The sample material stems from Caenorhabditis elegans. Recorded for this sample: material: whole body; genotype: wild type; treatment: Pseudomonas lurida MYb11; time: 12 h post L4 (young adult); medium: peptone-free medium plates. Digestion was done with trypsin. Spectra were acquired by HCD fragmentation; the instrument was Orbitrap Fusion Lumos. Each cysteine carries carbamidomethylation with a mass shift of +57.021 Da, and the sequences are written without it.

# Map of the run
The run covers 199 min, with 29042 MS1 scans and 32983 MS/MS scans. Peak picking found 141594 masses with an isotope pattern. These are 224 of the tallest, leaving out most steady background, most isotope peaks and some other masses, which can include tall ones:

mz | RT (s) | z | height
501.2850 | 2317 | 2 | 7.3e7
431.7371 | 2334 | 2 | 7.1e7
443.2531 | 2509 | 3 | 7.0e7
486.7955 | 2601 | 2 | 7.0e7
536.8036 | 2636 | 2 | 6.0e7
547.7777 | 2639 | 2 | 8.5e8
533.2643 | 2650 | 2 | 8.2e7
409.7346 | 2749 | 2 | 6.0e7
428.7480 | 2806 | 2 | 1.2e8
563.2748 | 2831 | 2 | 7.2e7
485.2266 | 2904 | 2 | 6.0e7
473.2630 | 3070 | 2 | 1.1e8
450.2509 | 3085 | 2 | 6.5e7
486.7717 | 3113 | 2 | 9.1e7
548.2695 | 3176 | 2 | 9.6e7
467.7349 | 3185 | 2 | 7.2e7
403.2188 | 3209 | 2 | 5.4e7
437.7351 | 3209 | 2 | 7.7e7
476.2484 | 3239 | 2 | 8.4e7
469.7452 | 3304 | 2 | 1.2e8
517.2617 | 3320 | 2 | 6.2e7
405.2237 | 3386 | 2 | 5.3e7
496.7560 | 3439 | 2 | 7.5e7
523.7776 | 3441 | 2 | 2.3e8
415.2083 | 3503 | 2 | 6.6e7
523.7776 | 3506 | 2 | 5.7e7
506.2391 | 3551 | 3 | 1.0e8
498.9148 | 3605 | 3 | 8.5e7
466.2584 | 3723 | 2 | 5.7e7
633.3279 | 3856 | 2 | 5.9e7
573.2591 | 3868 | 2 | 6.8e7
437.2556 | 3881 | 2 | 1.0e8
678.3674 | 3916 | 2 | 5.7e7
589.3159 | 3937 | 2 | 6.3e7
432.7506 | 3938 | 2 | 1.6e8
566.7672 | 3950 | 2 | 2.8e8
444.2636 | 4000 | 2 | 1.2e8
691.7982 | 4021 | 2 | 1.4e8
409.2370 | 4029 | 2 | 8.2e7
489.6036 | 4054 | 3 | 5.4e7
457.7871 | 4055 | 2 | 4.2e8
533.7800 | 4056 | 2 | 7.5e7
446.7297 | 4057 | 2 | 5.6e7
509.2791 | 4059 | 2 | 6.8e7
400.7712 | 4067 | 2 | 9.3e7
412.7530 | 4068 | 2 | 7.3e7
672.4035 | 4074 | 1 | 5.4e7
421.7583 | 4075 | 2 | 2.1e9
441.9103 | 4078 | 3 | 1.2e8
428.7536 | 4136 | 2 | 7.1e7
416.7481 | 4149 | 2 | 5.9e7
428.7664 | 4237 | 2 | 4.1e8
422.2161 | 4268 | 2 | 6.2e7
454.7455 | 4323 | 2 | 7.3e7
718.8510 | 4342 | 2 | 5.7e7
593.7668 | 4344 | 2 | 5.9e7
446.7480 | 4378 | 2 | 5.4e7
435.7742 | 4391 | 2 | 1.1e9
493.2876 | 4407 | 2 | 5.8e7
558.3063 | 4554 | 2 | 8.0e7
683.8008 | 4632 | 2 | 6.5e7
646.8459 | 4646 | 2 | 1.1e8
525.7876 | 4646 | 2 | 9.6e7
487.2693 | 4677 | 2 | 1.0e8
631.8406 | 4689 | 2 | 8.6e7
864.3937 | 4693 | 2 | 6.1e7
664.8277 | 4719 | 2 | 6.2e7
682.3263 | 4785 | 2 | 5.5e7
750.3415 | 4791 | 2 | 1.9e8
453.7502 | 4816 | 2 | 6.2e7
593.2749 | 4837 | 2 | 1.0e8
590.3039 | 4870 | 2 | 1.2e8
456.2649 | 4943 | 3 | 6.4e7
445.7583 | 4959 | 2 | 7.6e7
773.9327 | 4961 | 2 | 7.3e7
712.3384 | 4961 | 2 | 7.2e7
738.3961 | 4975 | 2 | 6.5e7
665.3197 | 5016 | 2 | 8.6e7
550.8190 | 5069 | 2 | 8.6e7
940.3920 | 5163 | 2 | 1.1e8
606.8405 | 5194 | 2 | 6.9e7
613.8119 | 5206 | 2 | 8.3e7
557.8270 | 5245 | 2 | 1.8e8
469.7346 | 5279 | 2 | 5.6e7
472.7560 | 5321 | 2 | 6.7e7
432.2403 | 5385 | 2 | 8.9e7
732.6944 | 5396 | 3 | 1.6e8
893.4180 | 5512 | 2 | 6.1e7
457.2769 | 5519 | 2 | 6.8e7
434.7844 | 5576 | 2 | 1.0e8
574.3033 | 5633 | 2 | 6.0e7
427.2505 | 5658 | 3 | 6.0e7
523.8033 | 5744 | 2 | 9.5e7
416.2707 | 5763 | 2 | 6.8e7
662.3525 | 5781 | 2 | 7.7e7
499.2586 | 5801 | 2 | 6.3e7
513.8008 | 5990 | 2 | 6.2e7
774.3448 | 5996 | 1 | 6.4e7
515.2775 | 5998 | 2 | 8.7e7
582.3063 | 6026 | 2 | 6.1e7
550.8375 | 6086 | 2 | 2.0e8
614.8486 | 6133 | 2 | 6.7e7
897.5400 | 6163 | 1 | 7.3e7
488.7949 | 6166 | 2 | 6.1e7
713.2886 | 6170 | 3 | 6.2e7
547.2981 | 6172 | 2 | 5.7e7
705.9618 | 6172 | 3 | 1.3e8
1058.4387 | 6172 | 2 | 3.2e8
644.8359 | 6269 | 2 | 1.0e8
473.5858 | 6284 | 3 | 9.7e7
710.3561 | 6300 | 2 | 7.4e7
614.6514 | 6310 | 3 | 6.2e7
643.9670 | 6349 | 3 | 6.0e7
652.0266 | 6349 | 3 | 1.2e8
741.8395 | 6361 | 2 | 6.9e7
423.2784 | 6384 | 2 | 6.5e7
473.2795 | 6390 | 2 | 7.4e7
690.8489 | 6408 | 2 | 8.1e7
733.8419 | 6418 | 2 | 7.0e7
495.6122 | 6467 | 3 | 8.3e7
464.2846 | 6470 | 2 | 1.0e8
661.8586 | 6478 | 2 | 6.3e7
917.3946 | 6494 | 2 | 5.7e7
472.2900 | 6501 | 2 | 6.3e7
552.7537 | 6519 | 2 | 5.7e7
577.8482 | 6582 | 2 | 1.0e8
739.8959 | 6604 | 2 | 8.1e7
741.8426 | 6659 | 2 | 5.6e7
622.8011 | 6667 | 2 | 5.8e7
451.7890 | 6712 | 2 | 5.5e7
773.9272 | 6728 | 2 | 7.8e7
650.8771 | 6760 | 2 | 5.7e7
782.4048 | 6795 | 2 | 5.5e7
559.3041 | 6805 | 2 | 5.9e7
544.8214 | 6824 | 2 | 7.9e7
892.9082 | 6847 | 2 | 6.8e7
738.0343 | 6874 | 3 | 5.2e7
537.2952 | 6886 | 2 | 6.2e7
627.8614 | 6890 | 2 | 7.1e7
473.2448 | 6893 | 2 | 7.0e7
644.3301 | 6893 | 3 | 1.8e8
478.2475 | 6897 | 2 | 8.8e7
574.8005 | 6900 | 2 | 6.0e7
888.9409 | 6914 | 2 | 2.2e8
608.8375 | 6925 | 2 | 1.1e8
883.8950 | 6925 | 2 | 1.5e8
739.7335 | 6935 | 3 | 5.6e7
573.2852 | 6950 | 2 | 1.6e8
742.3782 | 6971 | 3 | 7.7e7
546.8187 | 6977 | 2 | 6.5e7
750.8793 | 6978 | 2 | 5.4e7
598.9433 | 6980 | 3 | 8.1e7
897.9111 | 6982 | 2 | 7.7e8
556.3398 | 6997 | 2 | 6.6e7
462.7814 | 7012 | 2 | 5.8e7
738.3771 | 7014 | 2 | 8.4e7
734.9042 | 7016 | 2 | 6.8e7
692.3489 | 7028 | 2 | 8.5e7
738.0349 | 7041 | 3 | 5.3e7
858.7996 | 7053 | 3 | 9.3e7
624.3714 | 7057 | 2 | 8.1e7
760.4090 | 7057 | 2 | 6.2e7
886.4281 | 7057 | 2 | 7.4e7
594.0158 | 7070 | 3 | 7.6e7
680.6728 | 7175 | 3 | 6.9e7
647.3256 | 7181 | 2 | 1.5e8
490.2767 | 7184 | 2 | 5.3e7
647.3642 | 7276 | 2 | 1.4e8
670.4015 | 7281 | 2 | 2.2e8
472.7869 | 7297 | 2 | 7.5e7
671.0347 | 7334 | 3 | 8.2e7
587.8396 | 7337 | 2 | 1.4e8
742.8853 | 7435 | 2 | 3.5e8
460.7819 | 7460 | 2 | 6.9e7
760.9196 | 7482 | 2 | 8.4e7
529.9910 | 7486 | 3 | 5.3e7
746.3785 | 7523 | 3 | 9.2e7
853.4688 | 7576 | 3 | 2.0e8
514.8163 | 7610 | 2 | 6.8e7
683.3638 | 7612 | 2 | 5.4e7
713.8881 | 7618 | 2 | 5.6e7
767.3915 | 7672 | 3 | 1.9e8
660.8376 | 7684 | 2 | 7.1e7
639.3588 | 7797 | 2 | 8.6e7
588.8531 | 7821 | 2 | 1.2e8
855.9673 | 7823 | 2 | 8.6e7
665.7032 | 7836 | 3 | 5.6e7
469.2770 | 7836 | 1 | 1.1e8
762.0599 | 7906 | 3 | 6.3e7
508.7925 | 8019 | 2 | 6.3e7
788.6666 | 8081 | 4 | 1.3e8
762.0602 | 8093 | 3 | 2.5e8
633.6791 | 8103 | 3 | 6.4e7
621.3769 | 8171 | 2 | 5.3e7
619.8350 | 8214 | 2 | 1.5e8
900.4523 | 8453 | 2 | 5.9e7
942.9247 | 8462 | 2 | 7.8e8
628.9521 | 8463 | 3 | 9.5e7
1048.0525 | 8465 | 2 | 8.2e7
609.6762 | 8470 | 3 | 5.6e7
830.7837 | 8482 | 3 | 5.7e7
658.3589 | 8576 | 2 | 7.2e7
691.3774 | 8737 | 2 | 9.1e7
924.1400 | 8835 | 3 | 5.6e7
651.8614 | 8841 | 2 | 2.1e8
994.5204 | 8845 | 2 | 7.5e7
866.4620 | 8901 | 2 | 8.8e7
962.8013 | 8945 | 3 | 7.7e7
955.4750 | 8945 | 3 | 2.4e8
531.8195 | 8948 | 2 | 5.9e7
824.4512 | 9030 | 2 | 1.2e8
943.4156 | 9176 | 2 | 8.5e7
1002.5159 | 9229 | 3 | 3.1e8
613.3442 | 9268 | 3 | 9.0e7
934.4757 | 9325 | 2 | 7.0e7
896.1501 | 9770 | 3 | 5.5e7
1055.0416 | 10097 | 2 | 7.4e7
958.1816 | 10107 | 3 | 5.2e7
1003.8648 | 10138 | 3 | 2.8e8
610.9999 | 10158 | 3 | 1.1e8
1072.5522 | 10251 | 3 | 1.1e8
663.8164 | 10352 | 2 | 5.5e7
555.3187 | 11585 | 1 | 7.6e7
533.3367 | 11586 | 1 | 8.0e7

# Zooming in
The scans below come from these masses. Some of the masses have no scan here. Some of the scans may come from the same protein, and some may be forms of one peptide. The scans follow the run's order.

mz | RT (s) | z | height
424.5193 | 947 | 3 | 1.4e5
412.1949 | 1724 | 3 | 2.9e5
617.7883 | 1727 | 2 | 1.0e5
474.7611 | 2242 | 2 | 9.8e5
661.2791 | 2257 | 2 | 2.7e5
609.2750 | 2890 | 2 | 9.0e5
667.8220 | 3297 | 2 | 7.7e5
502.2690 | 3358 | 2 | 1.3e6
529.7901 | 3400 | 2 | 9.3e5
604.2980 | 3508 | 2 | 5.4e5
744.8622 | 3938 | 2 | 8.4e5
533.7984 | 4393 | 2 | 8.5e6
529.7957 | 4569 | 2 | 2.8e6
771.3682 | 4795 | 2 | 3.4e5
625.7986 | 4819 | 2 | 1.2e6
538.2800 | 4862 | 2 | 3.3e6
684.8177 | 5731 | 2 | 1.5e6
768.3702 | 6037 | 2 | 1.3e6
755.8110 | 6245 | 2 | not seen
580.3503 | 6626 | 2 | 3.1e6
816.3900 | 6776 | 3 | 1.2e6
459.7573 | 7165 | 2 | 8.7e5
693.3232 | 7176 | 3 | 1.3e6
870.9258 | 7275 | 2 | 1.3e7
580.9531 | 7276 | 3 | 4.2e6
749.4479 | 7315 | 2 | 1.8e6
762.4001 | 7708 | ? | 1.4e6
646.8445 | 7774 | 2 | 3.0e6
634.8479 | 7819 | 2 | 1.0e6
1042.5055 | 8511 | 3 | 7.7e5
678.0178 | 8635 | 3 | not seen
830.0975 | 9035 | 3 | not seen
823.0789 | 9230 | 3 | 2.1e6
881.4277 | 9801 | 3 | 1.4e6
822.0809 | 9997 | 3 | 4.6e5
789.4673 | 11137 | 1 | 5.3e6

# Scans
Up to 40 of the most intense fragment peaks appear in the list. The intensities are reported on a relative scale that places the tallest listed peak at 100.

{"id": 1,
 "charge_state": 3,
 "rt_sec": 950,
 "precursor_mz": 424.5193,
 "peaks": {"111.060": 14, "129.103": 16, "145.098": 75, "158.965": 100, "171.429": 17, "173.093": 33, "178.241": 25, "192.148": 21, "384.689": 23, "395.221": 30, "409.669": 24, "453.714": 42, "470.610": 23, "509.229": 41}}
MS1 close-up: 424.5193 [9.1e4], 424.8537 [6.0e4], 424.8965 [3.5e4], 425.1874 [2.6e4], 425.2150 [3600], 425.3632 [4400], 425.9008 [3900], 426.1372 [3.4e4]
Peak assignments:
  145.10 a2
  173.09 b2
  384.69 y6^2+
Leading candidate: TAESDATHHM[+15.9949]R
P(correct): 60%
Protein: Endoplasmic reticulum transmembrane protein (4D656, G5EBI0), if the peptide is right

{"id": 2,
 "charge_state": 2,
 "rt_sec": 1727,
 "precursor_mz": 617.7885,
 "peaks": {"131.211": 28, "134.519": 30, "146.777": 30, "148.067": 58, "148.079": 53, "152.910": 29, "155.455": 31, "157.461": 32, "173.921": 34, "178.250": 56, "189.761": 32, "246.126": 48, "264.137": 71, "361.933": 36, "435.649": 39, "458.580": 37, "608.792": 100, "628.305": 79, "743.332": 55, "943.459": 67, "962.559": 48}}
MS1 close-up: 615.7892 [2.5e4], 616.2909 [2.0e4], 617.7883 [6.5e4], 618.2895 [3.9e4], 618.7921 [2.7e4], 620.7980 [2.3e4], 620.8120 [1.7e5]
Peak assignments:
  264.14 a2
  608.79 prec-H2O^2+
  628.31 y5
  743.33 y6
  943.46 y8
Leading candidate: QYTVDTQHDK
P(correct): 90%
Protein: 26S proteasome non-ATPase regulatory subunit 1 (rpn-2, Q18115)

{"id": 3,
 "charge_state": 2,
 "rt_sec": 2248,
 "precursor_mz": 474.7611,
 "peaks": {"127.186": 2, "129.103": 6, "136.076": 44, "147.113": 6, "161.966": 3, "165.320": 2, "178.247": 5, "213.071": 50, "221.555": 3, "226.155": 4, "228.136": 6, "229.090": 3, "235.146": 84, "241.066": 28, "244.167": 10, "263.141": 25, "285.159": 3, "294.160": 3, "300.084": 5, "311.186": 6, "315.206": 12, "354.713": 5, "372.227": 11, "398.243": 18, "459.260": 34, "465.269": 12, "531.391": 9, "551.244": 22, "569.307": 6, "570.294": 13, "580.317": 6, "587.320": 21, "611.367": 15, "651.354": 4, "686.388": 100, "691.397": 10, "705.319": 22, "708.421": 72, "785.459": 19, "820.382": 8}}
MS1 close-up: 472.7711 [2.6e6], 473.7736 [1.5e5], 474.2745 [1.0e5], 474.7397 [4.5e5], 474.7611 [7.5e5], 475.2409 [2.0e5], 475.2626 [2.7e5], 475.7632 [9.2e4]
Peak assignments:
  129.10 y1-H2O
  136.08 imm Y
  147.11 y1
  226.16 y2-H2O
  235.15 a2
  244.17 y2
  263.14 b2
  686.39 y6
Leading candidate: VYSQLNPK
P(correct): 80%
Protein: Isoform c of Calmodulin-binding transcription activator homolog 1 (camt-1, H2KY84-3), if the peptide is right

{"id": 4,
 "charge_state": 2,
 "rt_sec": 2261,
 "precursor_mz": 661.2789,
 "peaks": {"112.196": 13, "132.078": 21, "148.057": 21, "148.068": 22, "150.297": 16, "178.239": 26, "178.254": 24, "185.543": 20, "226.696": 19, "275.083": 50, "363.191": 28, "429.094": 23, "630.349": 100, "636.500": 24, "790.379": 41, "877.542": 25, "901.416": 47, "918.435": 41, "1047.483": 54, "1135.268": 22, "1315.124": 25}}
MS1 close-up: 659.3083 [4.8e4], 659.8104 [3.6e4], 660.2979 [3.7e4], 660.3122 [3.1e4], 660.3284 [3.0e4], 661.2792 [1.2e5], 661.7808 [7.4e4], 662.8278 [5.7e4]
Peak assignments:
  275.08 b2
  363.19 y3
  630.35 y6
  790.38 y7
  901.42 y8-NH3
  918.44 y8
  1047.48 y9
Leading candidate: NCEQCPGLSEK
P(correct): 99%
Protein: Protein disulfide isomerase crld-1 (crld-1, Q19267)

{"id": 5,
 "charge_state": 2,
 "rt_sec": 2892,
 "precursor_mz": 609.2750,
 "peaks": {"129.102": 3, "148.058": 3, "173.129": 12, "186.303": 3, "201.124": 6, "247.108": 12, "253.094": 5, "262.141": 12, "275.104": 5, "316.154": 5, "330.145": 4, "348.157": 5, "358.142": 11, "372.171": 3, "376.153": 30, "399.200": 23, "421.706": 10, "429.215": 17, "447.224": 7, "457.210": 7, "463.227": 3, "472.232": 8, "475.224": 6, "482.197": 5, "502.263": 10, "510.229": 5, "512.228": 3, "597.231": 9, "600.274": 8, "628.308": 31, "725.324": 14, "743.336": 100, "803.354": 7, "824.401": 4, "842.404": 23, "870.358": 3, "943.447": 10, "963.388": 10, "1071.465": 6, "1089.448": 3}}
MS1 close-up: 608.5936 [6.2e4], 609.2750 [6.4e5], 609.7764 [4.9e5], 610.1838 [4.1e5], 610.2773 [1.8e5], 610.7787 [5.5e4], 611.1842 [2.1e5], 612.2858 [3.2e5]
Relative to scan 2, the neutral mass is about 17.03 Da lighter. Shared peaks include scan 2's y5, y6 and y8.
Peak assignments:
  129.10 y1-H2O
  173.13 internal TV-CO
  201.12 internal TV
  247.11 a2
  253.09 internal HD
  262.14 y2
  275.10 b2
  316.15 internal TVD
  348.16 a3
  358.14 b3-H2O
  372.17 y6^2+
  376.15 b3
  399.20 y3
  421.71 y7^2+
  447.22 a4
  457.21 b4-H2O
  463.23 y8-H2O^2+
  472.23 y8^2+
  475.22 b4
  510.23 y4-NH3
  600.27 prec-H2O^2+
  628.31 y5
  725.32 y6-H2O
  743.34 y6
  824.40 y7-H2O
  842.40 y7
  943.45 y8
Leading candidate: [-17.0265]-QYTVDTQHDK
P(correct): 99%
Protein: 26S proteasome non-ATPase regulatory subunit 1 (rpn-2, Q18115)

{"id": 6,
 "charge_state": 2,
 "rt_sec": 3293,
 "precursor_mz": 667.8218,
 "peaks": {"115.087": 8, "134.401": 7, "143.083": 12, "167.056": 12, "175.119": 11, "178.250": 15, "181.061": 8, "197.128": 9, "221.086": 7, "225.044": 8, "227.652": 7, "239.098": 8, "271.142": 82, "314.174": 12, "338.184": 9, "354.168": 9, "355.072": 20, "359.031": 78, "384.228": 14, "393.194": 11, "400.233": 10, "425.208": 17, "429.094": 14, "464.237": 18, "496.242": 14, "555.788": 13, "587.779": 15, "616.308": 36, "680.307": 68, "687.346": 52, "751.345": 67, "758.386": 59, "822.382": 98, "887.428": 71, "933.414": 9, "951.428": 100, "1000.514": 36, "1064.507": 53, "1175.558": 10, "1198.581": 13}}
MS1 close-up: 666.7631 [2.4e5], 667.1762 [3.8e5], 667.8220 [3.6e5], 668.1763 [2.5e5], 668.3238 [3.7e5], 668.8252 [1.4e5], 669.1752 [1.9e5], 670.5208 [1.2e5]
Peak assignments:
  115.09 a2
  143.08 b2
  175.12 y1
  271.14 b3
  314.17 internal LEA
  384.23 b4
  393.19 y3
  400.23 y4-CH4SO
  496.24 b5-NH3
  587.78 y11-H2O^2+
  616.31 y6-CH4SO
  680.31 y6
  687.35 y7-CH4SO
  751.35 y7
  758.39 y8-CH4SO
  822.38 y8
  887.43 y9-CH4SO
  933.41 y9-H2O
  951.43 y9
  1000.51 y10-CH4SO
  1064.51 y10
Leading candidate: AAQLEAASEAAM[+15.9949]R
P(correct): 99%
Protein: Endoplasmic reticulum transmembrane protein (4D656, G5EBI0)

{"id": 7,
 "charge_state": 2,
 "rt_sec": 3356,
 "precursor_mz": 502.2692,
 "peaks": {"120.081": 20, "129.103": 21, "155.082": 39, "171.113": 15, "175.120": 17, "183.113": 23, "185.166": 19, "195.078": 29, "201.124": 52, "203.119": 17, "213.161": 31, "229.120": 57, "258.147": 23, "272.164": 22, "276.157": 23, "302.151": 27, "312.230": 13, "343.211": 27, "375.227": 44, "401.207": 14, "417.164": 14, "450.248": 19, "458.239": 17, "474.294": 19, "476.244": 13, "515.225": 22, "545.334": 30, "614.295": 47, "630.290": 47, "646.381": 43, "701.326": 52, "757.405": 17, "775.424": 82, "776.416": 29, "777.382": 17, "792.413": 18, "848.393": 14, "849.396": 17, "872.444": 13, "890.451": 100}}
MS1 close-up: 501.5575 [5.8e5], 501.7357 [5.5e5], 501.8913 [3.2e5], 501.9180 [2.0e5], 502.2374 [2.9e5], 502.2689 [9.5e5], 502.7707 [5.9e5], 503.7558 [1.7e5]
Peak assignments:
  129.10 y1-H2O
  171.11 internal AV
  201.12 a2
  229.12 b2
  258.15 y2-H2O
  272.16 internal TAV
  276.16 y2
  375.23 y3
  401.21 internal ETAV
  417.16 internal DETA
  474.29 y4
  545.33 y5
  646.38 y6
  775.42 y7
  872.44 y8-H2O
  890.45 y8
Leading candidate: LDETAVVEK
P(correct): 99%
Protein: GDT1 family protein (CELE_Y54F10AL.1, H2KZK9)

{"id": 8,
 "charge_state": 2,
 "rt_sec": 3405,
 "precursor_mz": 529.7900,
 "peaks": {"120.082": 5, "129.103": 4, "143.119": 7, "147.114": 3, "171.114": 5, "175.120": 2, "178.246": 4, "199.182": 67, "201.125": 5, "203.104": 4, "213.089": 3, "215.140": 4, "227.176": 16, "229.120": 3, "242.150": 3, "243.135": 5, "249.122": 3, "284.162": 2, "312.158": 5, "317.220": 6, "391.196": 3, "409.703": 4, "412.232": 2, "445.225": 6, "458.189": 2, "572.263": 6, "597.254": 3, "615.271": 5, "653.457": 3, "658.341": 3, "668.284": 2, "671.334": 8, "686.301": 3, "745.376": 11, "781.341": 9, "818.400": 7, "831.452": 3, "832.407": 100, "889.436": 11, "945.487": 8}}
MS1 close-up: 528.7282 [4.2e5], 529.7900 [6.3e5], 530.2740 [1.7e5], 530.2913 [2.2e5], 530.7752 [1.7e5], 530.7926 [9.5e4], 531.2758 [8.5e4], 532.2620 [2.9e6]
Peak assignments:
  129.10 y1-H2O
  143.12 internal VA-CO
  147.11 y1
  171.11 internal VA
  199.18 a2
  201.13 y2-NH3
  213.09 internal PD
  227.18 b2
  312.16 internal PDV
  317.22 y3
  658.34 y6
  745.38 y7
  832.41 y8
  945.49 y9
Leading candidate: LISSEPDVAK
P(correct): 99%
Protein: Probable methionine synthase (metr-1, Q09582)

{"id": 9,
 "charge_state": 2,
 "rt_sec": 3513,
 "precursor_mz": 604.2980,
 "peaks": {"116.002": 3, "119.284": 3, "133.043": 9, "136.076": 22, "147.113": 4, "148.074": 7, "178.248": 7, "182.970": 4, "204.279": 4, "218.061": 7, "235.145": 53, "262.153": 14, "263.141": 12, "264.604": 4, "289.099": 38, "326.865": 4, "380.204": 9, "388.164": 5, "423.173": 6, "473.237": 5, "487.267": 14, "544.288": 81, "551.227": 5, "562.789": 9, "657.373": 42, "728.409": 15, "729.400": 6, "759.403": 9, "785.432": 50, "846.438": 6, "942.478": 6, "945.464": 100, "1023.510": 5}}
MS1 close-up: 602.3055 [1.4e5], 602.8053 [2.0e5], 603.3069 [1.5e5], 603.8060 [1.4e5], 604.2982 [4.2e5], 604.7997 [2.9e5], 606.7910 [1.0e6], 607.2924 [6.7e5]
Peak assignments:
  133.04 imm C(cam)
  136.08 imm Y
  218.06 internal CG
  235.15 a2
  263.14 b2
  289.10 internal CGA
  423.17 b3
  473.24 y9^2+
  487.27 y4
  544.29 y5
  551.23 b5
  657.37 y6
  728.41 y7
  785.43 y8
  945.46 y9
Leading candidate: YVCGAIGPTNR
P(correct): 99%
Protein: Probable methionine synthase (metr-1, Q09582)

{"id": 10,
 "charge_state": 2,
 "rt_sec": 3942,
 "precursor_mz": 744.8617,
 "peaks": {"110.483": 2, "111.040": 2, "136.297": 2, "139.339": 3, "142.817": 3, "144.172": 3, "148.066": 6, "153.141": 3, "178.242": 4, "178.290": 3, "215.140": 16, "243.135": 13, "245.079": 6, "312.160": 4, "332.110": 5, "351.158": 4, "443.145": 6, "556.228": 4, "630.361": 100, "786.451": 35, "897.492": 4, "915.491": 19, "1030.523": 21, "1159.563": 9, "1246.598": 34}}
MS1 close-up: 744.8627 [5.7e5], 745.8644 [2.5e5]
Peak assignments:
  215.14 a2
  243.14 b2
  245.08 internal ED
  312.16 b3-H2O
  332.11 internal SED
  556.23 b5-H2O
  630.36 y6
  786.45 y8
  897.49 y9-H2O
  915.49 y9
  1030.52 y10
  1159.56 y11
  1246.60 y12
Leading candidate: LESEDEGVPSTAVR
P(correct): 90%
Protein: Cyclin-dependent kinase 1 (cdk-1, P34556)

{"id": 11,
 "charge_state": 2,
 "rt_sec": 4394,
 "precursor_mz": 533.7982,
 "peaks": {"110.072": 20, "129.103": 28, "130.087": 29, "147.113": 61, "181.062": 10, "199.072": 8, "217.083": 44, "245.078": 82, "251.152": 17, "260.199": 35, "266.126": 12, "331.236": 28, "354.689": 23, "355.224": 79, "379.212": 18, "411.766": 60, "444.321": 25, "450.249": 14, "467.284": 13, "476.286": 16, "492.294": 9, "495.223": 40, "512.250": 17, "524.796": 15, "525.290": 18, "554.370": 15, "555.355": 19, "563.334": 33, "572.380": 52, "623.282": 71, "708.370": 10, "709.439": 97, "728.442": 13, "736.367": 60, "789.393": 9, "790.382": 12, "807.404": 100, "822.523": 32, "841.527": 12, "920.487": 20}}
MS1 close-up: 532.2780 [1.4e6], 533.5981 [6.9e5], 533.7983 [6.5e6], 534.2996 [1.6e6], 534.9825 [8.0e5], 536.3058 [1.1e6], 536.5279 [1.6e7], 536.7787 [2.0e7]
Peak assignments:
  110.07 imm H
  129.10 y1-H2O
  130.09 y1-NH3
  147.11 y1
  217.08 a2
  245.08 b2
  251.15 internal LH
  260.20 y2
  266.13 internal HQ
  331.24 y3
  355.22 y6^2+
  379.21 internal LHQ
  411.77 y7^2+
  444.32 y4
  450.25 internal HQIA
  467.28 y8-H2O^2+
  476.29 y8^2+
  492.29 internal LHQI
  495.22 b4
  524.80 prec-H2O^2+
  525.29 prec-NH3^2+
  555.36 y5-NH3
  572.38 y5
  623.28 b5
  708.37 a6
  709.44 y6
  736.37 b6
  789.39 b7-H2O
  790.38 b7-NH3
  807.40 b7
  822.52 y7
  920.49 b8
Leading candidate: DELHQIALK
P(correct): 99%
Protein: Fructose-bisphosphate aldolase 2 (aldo-2, P46563)

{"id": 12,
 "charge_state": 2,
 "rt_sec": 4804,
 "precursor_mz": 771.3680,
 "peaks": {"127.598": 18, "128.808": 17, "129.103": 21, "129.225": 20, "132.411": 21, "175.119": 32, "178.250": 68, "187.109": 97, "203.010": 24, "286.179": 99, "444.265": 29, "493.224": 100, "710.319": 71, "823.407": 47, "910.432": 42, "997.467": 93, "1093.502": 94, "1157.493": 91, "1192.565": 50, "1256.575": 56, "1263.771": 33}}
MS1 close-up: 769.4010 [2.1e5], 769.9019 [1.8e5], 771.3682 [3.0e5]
Peak assignments:
  175.12 y1
  187.11 b2
  286.18 b3
  710.32 y6
  823.41 y7
  910.43 y8
  997.47 y9
  1093.50 y10-CH4SO
  1157.49 y10
  1192.57 y11-CH4SO
  1256.58 y11
Leading candidate: SVVVCSSLSDM[+15.9949]SVR
P(correct): 99%
Protein: Probable methionine synthase (metr-1, Q09582)

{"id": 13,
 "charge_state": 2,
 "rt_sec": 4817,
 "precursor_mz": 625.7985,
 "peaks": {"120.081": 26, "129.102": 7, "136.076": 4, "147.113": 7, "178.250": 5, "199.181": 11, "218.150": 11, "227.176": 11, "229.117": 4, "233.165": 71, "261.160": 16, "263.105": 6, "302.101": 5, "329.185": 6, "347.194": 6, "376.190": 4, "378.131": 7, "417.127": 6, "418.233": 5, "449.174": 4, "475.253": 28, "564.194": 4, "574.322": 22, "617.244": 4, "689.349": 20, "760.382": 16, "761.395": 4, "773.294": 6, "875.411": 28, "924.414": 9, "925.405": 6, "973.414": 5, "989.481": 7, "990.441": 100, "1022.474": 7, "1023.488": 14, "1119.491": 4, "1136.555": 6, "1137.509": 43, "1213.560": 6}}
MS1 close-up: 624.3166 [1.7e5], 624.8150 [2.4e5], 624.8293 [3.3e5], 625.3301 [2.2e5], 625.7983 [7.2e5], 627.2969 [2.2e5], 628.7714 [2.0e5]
Peak assignments:
  120.08 imm F
  129.10 y1-H2O
  147.11 y1
  218.15 y2
  233.17 a2
  261.16 b2
  263.11 internal FD
  302.10 internal DDA
  329.19 y3-H2O
  347.19 y3
  376.19 b3
  378.13 internal FDD
  417.13 internal DDAD
  418.23 y4
  475.25 y5
  574.32 y6
  689.35 y7
  760.38 y8
  875.41 y9
  973.41 y10-NH3
  990.44 y10
  1119.49 y11-H2O
  1137.51 y11
Leading candidate: IFDDADVGAEAK
P(correct): 99%
Protein: Probable methionine synthase (metr-1, Q09582)

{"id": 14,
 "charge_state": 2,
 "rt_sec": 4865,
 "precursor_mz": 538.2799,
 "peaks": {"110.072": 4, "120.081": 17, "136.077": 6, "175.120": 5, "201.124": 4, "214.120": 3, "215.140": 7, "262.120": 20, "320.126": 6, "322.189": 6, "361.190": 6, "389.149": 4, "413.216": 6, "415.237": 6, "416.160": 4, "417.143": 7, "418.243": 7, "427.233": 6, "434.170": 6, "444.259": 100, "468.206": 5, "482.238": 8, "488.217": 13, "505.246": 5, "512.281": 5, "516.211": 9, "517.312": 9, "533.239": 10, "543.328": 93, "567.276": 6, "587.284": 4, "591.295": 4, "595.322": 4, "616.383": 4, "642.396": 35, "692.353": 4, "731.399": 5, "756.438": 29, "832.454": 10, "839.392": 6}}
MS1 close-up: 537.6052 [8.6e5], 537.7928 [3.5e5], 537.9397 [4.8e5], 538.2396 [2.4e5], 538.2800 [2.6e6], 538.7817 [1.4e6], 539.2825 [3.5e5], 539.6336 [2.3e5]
Peak assignments:
  120.08 imm F
  175.12 y1
  214.12 internal NV
  262.12 internal FN
  320.13 b3
  361.19 internal FNV
  416.16 b4-H2O
  417.14 b4-NH3
  427.23 y4-NH3
  434.17 b4
  444.26 y4
  505.25 a5
  516.21 b5-NH3
  533.24 b5
  543.33 y5
  642.40 y6
  756.44 y7
Leading candidate: GDFNVVPATR
P(correct): 99%
Protein: 26S proteasome non-ATPase regulatory subunit 1 (rpn-2, Q18115)

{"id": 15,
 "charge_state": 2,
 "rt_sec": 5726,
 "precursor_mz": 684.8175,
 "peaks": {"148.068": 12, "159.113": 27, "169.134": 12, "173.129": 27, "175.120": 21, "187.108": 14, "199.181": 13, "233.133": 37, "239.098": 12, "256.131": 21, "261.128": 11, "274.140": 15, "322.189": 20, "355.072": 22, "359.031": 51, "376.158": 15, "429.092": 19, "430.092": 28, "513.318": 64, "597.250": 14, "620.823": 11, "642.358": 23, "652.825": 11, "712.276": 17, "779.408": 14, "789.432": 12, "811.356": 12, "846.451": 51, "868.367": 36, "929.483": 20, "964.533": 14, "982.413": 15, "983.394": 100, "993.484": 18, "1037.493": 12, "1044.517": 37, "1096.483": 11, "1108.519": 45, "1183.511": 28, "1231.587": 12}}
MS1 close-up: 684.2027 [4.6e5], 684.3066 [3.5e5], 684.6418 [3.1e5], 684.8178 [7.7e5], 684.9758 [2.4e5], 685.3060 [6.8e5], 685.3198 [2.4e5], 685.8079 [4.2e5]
Peak assignments:
  159.11 a2
  175.12 y1
  187.11 b2
  256.13 b3-H2O
  274.14 b3
  322.19 y2
  597.25 y4
  712.28 y5
  811.36 y6
  868.37 y7
  982.41 y8
Leading candidate: SVSINGVDCDFR
P(correct): 99%
Protein: Peptidase M1 leukotriene A4 hydrolase/aminopeptidase C-terminal domain-containing protein (ltah-1.2, O44183)

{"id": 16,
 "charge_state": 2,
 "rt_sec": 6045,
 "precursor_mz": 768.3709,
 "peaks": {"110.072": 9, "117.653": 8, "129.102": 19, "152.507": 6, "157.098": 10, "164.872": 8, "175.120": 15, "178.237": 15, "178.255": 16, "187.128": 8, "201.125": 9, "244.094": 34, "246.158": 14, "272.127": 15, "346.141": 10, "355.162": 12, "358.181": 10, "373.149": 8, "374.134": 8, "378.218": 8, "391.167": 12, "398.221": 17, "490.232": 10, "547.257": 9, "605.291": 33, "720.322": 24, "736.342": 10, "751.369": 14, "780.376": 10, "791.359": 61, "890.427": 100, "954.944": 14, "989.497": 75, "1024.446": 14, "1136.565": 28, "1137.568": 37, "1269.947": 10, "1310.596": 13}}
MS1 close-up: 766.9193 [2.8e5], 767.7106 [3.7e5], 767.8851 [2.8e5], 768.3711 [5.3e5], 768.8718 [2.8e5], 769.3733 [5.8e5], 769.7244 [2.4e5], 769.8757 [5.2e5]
Peak assignments:
  129.10 a2
  157.10 b2
  175.12 y1
  244.09 internal DQ
  246.16 y2
  272.13 b3
  391.17 internal DQF
  490.23 internal VDQF
  547.26 b5
  605.29 y5
  720.32 y6
  791.36 y7
  890.43 y8
  989.50 y9
  1136.57 y10
  1137.57 y10 13C
Leading candidate: GVDQFVVADTEEAR
P(correct): 99%
Protein: Probable methionine synthase (metr-1, Q09582)

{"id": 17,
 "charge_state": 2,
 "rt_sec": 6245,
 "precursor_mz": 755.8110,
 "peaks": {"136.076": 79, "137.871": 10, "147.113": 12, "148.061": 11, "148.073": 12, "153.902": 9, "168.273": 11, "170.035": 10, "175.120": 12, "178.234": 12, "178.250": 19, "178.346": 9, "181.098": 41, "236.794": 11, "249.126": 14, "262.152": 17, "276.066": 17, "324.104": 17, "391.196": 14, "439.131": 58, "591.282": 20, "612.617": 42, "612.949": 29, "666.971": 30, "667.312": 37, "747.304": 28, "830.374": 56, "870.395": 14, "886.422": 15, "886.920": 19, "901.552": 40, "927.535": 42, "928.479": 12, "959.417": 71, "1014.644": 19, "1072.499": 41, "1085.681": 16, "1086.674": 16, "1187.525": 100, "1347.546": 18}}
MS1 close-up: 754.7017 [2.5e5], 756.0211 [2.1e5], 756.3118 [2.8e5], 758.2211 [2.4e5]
Peak assignments:
  136.08 imm Y
  175.12 y1
  262.15 y2
  276.07 internal CD
  324.10 b2
  391.20 y3
  439.13 b3
  667.31 y5
  747.30 prec-NH3^2+
  830.37 y6
  959.42 y7
  1072.50 y8
  1187.53 y9
  1347.55 y10
Leading candidate: YCDIEYFEESR
P(correct): 99%
Protein: Protein disulfide isomerase crld-1 (crld-1, Q19267)

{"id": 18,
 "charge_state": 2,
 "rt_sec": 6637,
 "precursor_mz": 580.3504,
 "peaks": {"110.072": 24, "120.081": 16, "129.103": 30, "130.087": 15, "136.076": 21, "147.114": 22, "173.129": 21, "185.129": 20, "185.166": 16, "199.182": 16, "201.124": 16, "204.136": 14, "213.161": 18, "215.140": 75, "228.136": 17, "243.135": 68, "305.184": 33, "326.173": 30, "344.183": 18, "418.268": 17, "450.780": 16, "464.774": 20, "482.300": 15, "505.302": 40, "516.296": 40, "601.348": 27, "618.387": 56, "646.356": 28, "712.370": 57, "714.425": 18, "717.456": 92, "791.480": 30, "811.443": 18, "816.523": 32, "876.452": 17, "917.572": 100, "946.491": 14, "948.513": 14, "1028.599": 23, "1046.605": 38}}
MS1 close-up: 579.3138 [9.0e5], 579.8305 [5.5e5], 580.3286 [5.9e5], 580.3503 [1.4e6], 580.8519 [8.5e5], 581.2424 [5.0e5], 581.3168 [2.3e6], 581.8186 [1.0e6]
Peak assignments:
  129.10 y1-H2O
  130.09 y1-NH3
  147.11 y1
  173.13 internal TV-CO
  185.17 internal VL-CO
  201.12 internal TV
  204.14 y2
  213.16 internal VL
  215.14 a2
  243.14 b2
  305.18 y3
  326.17 b3-H2O
  344.18 b3
  418.27 y4
  450.78 y9-NH3^2+
  505.30 y5
  618.39 y6
  717.46 y7
  816.52 y8
  917.57 y9
  1028.60 y10-H2O
Leading candidate: IETVVLSITGK
P(correct): 99%
Protein: 26S proteasome non-ATPase regulatory subunit 1 (rpn-2, Q18115)

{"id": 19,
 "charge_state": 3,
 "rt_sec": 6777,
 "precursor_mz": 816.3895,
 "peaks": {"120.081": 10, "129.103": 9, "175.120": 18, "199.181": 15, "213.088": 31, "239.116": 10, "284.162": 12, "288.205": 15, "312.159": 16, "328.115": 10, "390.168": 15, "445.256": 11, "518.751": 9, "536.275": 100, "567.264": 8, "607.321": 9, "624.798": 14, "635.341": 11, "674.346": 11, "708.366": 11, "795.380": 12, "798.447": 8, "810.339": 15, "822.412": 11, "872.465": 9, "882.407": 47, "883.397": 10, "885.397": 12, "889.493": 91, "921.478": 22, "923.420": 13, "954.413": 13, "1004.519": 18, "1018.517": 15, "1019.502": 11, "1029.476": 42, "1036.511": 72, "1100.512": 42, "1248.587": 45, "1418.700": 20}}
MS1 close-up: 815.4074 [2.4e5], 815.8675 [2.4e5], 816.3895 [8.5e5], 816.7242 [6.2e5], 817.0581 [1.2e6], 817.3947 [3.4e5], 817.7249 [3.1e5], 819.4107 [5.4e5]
Peak assignments:
  120.08 imm F
  129.10 y1-H2O
  199.18 a2
  213.09 internal DP
  239.12 internal HT
  328.12 internal DPD
  390.17 internal PYE
  518.75 b9^2+
  536.28 y4
  607.32 b5
  624.80 b11^2+
  635.34 y5
  708.37 b6
  795.38 y6
  822.41 b7
  882.41 y7
  921.48 b8
  1029.48 y8
  1036.51 b9
  1100.51 y9
  1248.59 b11
  1418.70 b13
Leading candidate: LIQDHTNVDPDVAFSCVPYEK
P(correct): 99%
Protein: Peptidase M1 leukotriene A4 hydrolase/aminopeptidase C-terminal domain-containing protein (ltah-1.2, O44183)

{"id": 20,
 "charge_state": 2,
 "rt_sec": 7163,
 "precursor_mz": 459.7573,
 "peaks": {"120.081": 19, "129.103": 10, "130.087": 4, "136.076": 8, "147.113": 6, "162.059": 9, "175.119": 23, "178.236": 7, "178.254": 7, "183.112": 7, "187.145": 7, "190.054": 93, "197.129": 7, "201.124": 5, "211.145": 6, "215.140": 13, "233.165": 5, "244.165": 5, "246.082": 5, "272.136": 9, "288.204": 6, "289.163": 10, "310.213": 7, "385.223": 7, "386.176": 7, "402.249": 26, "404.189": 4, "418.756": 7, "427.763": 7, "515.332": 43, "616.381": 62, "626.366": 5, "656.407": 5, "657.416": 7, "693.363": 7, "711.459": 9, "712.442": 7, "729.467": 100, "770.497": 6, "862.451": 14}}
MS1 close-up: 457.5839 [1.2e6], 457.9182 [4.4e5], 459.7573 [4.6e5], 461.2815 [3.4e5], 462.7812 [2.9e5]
Peak assignments:
  162.06 a1
  175.12 y1
  187.15 internal LT-CO
  190.05 b1
  197.13 internal LT-H2O
  215.14 internal LT
  272.14 y2-NH3
  289.16 y2
  385.22 y3-NH3
  386.18 b3-H2O
  402.25 y3
  404.19 b3
  427.76 prec-CH4SO^2+
  515.33 y4
  616.38 y5
  711.46 y6-H2O
  712.44 y6-NH3
  729.47 y6
Leading candidate: [+42.0106]-M[+15.9949]LTLLNR
P(correct): 99%
Protein: 26S proteasome non-ATPase regulatory subunit 1 (rpn-2, Q18115)

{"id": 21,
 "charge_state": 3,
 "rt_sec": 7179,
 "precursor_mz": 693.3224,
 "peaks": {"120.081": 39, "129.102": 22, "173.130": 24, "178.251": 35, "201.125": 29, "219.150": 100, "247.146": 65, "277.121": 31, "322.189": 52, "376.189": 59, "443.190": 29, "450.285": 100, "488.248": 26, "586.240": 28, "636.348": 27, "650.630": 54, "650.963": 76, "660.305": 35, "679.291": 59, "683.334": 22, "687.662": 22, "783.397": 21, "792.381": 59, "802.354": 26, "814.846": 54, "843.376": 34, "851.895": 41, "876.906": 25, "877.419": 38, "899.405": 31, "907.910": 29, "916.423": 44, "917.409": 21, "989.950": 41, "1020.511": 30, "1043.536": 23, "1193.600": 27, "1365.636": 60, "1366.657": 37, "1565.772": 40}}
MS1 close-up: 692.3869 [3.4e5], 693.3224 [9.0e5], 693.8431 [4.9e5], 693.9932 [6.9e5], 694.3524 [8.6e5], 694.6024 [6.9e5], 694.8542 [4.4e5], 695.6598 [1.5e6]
Peak assignments: no assignments
Leading candidate: unidentified

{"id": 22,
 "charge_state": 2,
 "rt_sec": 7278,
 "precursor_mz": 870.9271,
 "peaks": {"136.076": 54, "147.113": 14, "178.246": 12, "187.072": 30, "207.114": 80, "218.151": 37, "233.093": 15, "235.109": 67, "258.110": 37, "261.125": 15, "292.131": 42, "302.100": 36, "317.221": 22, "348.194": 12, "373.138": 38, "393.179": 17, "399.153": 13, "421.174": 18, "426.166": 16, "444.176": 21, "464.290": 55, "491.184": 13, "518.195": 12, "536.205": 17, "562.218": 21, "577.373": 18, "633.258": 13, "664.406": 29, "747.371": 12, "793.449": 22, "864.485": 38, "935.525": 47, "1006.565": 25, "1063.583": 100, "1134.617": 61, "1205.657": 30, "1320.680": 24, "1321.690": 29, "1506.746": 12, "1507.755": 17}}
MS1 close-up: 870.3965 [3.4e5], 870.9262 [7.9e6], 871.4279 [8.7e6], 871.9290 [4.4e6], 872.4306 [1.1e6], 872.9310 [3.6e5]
Peak assignments:
  136.08 imm Y
  147.11 y1
  187.07 internal GE
  207.11 a2
  218.15 y2
  235.11 b2
  258.11 internal AGE
  292.13 b3
  302.10 internal GED
  317.22 y3
  348.19 internal SLF
  373.14 internal AGED
  393.18 a4
  421.17 b4
  464.29 y4
  518.20 b5-H2O
  536.21 b5
  577.37 y5
  664.41 y6
  793.45 y7
  864.49 y8
  935.53 y9
  1006.57 y10
  1063.58 y11
  1134.62 y12
  1205.66 y13
  1320.68 y14
  1321.69 y14 13C
  1506.75 y16
  1507.76 y16 13C
Leading candidate: YAGEDAAGAAAESLFVAK
P(correct): 99%
Protein: Fructose-bisphosphate aldolase 2 (aldo-2, P46563)

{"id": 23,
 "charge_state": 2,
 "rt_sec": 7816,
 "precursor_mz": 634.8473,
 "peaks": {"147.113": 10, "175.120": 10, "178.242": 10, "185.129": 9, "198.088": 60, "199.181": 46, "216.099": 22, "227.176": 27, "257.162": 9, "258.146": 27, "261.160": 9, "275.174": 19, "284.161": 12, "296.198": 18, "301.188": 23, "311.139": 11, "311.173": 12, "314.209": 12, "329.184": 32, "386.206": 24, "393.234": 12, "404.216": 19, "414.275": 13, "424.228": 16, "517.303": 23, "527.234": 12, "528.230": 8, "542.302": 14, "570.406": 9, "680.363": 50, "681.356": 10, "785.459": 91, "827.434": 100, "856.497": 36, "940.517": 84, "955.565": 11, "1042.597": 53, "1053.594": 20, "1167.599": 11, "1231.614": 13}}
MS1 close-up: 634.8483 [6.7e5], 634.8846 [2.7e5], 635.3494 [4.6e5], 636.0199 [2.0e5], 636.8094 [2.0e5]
Peak assignments:
  147.11 y1
  185.13 internal AL
  198.09 b3-H2O
  199.18 internal LL-CO
  216.10 b3
  227.18 internal LL
  257.16 y2-H2O
  258.15 y2-NH3
  261.16 internal LF
  275.17 y2
  301.19 a4
  311.14 internal FY
  311.17 b4-H2O
  329.18 b4
  386.21 y3-H2O
  404.22 y3
  424.23 internal LFY
  517.30 y4
  680.36 y5
  827.43 y6
  940.52 y7
  1053.59 y8
Leading candidate: GSALLFYLEQK
P(correct): 99%
Protein: Peptidase M1 leukotriene A4 hydrolase/aminopeptidase C-terminal domain-containing protein (ltah-1.2, O44183)

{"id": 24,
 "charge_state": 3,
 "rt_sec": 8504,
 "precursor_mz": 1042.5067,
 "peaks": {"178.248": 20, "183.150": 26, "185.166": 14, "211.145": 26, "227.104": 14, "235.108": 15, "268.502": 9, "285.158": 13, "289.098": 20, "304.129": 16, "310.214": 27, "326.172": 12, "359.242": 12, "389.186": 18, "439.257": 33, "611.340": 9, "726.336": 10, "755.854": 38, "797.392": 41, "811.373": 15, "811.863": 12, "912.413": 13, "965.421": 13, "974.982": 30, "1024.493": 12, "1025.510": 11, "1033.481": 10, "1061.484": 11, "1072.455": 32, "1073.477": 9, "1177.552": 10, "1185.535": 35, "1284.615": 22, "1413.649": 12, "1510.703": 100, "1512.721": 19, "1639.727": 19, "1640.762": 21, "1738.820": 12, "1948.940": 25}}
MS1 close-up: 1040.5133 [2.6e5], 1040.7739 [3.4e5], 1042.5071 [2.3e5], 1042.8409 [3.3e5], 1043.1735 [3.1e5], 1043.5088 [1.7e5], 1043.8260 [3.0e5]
Peak assignments:
  183.15 internal PI-CO
  211.15 internal PI
  227.10 internal EP
  235.11 b2
  285.16 internal NGL
  289.10 internal CQ
  304.13 b3-H2O
  310.21 internal LVP
  326.17 internal VEP
  359.24 y3
  439.26 internal PIVE
  755.85 y13^2+
  797.39 y7
  811.37 y14-H2O^2+
  811.86 y14-NH3^2+
  912.41 y8
  965.42 b9
  974.98 y17^2+
  1061.48 b10-NH3
  1072.46 y9
  1177.55 b11
  1185.54 y10
  1284.62 y11
  1413.65 y12
  1510.70 y13
  1639.73 y14
  1738.82 y15
  1948.94 y17
Leading candidate: YASICQANGLVPIVEPEVLCDGEHDLAR
P(correct): 99%
Protein: Fructose-bisphosphate aldolase 2 (aldo-2, P46563)

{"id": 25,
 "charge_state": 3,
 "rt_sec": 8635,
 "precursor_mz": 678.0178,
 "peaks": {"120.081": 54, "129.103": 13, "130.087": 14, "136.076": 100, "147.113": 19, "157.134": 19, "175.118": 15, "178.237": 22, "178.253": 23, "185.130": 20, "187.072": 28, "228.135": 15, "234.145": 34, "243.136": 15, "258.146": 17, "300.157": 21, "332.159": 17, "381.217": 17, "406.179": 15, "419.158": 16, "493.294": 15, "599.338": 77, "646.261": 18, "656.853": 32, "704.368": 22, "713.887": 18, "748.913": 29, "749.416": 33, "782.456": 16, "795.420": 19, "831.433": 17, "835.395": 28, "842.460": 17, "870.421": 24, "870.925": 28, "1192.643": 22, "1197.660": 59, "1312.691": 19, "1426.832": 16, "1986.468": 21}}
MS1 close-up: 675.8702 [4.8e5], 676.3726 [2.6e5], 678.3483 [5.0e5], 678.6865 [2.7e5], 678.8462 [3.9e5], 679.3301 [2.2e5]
Peak assignments:
  120.08 imm F
  129.10 y1-H2O
  130.09 y1-NH3
  136.08 imm Y
  147.11 y1
  157.13 internal AL-CO
  185.13 internal AL
  187.07 b2
  234.15 y2
  258.15 internal SVA
  300.16 internal ALD
  381.22 y3
  419.16 b4-H2O
  493.29 y8^2+
  599.34 y10^2+
  656.85 y11^2+
  748.91 y13^2+
  749.42 y13^2+ 13C
  835.40 b8
  1197.66 y10
  1312.69 y11
Leading candidate: GEYSVALDPDHLQLLFSK
P(correct): 90%
Protein: General transcription factor IIH subunit 2 (gtf-2H2C, P34567)

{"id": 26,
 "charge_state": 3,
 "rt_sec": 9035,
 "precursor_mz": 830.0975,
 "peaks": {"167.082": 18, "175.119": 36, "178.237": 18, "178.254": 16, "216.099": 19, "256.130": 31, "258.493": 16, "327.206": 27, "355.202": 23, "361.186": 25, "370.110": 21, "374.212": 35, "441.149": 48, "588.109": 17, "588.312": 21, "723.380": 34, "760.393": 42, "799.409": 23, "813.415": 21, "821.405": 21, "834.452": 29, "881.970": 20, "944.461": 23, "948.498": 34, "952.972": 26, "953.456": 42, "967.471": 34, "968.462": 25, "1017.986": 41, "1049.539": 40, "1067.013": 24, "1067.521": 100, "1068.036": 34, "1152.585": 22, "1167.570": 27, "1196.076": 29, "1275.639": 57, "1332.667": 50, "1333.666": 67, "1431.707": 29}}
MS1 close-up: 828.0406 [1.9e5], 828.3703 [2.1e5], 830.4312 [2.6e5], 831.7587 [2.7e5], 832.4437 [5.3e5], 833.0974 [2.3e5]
Peak assignments:
  175.12 y1
  327.21 internal VNI
  361.19 y3
  374.21 b3
  588.31 y5
  760.39 b7
  834.45 y7
  948.50 y8
  1049.54 y9
  1275.64 y11
  1332.67 y12
  1333.67 y12 13C
  1431.71 y13
Leading candidate: M[+15.9949]LLSGLEPSIVGPETNFVNIGER
P(correct): 99%
Protein: Probable methionine synthase (metr-1, Q09582)

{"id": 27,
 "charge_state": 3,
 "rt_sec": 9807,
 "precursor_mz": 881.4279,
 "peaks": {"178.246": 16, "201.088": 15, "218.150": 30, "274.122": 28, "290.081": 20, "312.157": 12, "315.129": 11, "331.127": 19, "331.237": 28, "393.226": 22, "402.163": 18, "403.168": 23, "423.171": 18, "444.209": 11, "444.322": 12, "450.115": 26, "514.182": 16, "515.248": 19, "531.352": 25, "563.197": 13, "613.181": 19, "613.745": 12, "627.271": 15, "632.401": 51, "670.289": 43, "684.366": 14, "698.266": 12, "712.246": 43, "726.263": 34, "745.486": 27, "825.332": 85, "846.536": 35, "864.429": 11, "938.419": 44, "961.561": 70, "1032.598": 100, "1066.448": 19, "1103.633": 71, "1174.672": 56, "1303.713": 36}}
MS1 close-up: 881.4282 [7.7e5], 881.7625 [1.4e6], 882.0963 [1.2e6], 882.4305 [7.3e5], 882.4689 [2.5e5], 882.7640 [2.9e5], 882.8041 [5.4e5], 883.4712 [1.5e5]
Peak assignments:
  201.09 internal AE
  218.15 y2
  274.12 b2
  290.08 internal CE
  315.13 internal NAE
  331.13 internal TDN
  331.24 y3
  402.16 internal TDNA
  403.17 b3
  423.17 internal CYV
  444.21 internal LTDN
  444.32 y4
  450.12 internal CEC
  531.35 y5
  563.20 b4
  613.18 internal CECY
  632.40 y6
  698.27 a5
  726.26 b5
  745.49 y7
  825.33 b6
  846.54 y8
  938.42 b7
  961.56 y9
  1032.60 y10
  1103.63 y11
  1174.67 y12
  1303.71 y13
Leading candidate: ICECYVLTDNAEAAADTITSLIAK
P(correct): 99%
Protein: 26S proteasome non-ATPase regulatory subunit 1 (rpn-2, Q18115)

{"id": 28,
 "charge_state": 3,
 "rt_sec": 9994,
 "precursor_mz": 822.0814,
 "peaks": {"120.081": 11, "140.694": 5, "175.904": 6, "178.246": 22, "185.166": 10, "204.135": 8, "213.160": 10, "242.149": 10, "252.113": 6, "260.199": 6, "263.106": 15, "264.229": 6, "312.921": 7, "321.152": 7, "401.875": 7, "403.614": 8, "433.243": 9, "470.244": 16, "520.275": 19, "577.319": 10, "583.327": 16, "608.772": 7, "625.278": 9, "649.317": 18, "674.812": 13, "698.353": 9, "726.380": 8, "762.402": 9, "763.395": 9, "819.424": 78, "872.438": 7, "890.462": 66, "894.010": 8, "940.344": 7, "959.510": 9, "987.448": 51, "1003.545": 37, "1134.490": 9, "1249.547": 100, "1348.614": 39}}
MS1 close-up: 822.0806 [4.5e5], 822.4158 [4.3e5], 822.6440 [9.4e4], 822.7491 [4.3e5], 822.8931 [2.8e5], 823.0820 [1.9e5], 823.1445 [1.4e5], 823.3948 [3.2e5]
Peak assignments:
  120.08 imm F
  185.17 internal VI-CO
  204.14 y2
  213.16 internal VI
  242.15 internal IAG
  433.24 y4
  470.24 b4
  520.28 y5
  583.33 b5
  649.32 y6
  698.35 b6
  762.40 y7
  819.42 y8
  890.46 y9
  987.45 b9
  1003.55 y10
  1249.55 b11
  1348.61 b12
Leading candidate: IPVCIDSSDFDVIIAGLESTQGK
P(correct): 98%
Protein: Probable methionine synthase (metr-1, Q09582)

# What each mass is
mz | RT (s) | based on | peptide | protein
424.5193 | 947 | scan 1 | TAESDATHHM[+15.9949]R (uncertain) | 4D656, if the peptide is right
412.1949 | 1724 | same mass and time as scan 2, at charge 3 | QYTVDTQHDK | rpn-2
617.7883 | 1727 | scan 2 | QYTVDTQHDK | rpn-2
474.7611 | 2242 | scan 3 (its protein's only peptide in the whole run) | VYSQLNPK (uncertain) | camt-1, if the peptide is right (rests on one peptide)
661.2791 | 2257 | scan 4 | NCEQCPGLSEK | crld-1
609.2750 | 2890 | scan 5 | [-17.0265]-QYTVDTQHDK | rpn-2
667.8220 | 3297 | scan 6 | AAQLEAASEAAM[+15.9949]R | 4D656
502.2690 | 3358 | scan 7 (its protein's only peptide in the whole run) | LDETAVVEK | GDT1 family protein (H2KZK9) (rests on one peptide)
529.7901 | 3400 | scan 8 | LISSEPDVAK | metr-1
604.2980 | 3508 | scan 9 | YVCGAIGPTNR | metr-1
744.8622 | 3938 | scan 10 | LESEDEGVPSTAVR | cdk-1
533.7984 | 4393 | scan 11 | DELHQIALK | aldo-2
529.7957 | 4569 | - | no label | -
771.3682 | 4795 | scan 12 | SVVVCSSLSDM[+15.9949]SVR | metr-1
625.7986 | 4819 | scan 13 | IFDDADVGAEAK | metr-1
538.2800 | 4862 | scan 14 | GDFNVVPATR | rpn-2
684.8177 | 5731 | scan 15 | SVSINGVDCDFR | ltah-1.2
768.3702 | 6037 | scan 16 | GVDQFVVADTEEAR | metr-1
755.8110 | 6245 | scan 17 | YCDIEYFEESR | crld-1
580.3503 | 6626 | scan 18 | IETVVLSITGK | rpn-2
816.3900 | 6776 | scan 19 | LIQDHTNVDPDVAFSCVPYEK | ltah-1.2
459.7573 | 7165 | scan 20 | [+42.0106]-M[+15.9949]LTLLNR | rpn-2
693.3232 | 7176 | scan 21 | no label | -
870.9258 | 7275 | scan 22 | YAGEDAAGAAAESLFVAK | aldo-2
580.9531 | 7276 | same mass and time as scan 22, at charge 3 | YAGEDAAGAAAESLFVAK | aldo-2
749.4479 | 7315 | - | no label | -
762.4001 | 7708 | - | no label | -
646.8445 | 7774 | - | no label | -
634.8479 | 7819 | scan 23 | GSALLFYLEQK | ltah-1.2
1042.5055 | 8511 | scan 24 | YASICQANGLVPIVEPEVLCDGEHDLAR | aldo-2
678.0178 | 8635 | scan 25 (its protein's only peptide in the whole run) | GEYSVALDPDHLQLLFSK | gtf-2H2C (rests on one peptide)
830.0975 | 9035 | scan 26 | M[+15.9949]LLSGLEPSIVGPETNFVNIGER | metr-1
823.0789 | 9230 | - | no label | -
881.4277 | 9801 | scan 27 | ICECYVLTDNAEAAADTITSLIAK | rpn-2
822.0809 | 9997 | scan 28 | IPVCIDSSDFDVIIAGLESTQGK | metr-1
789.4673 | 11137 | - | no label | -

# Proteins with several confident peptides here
- Scans 2, 5, 14, 18, 20 and 27: 5 peptides of 26S proteasome non-ATPase regulatory subunit 1 (rpn-2, Q18115). These scans cover residues 1-7, 101-110, 236-259, 512-521 and 807-817 of its 965 residues.
- Scans 4 and 17: 2 peptides of Protein disulfide isomerase crld-1 (crld-1, Q19267). These scans cover residues 144-154 and 189-199 of its 356 residues.
- Scans 8, 9, 12, 13, 16, 26 and 28: 7 peptides of Probable methionine synthase (metr-1, Q09582). These scans cover residues 129-139, 344-366, 423-455, 672-685, 879-892 and 985-996 of its 1249 residues.
- Scans 11, 22 and 24: 3 peptides of Fructose-bisphosphate aldolase 2 (aldo-2, P46563). These scans cover residues 18-26, 177-204 and 346-363 of its 366 residues.
- Scans 15, 19 and 23: 3 peptides of Peptidase M1 leukotriene A4 hydrolase/aminopeptidase C-terminal domain-containing protein (ltah-1.2, O44183). These scans cover residues 68-79 and 371-402 of its 625 residues.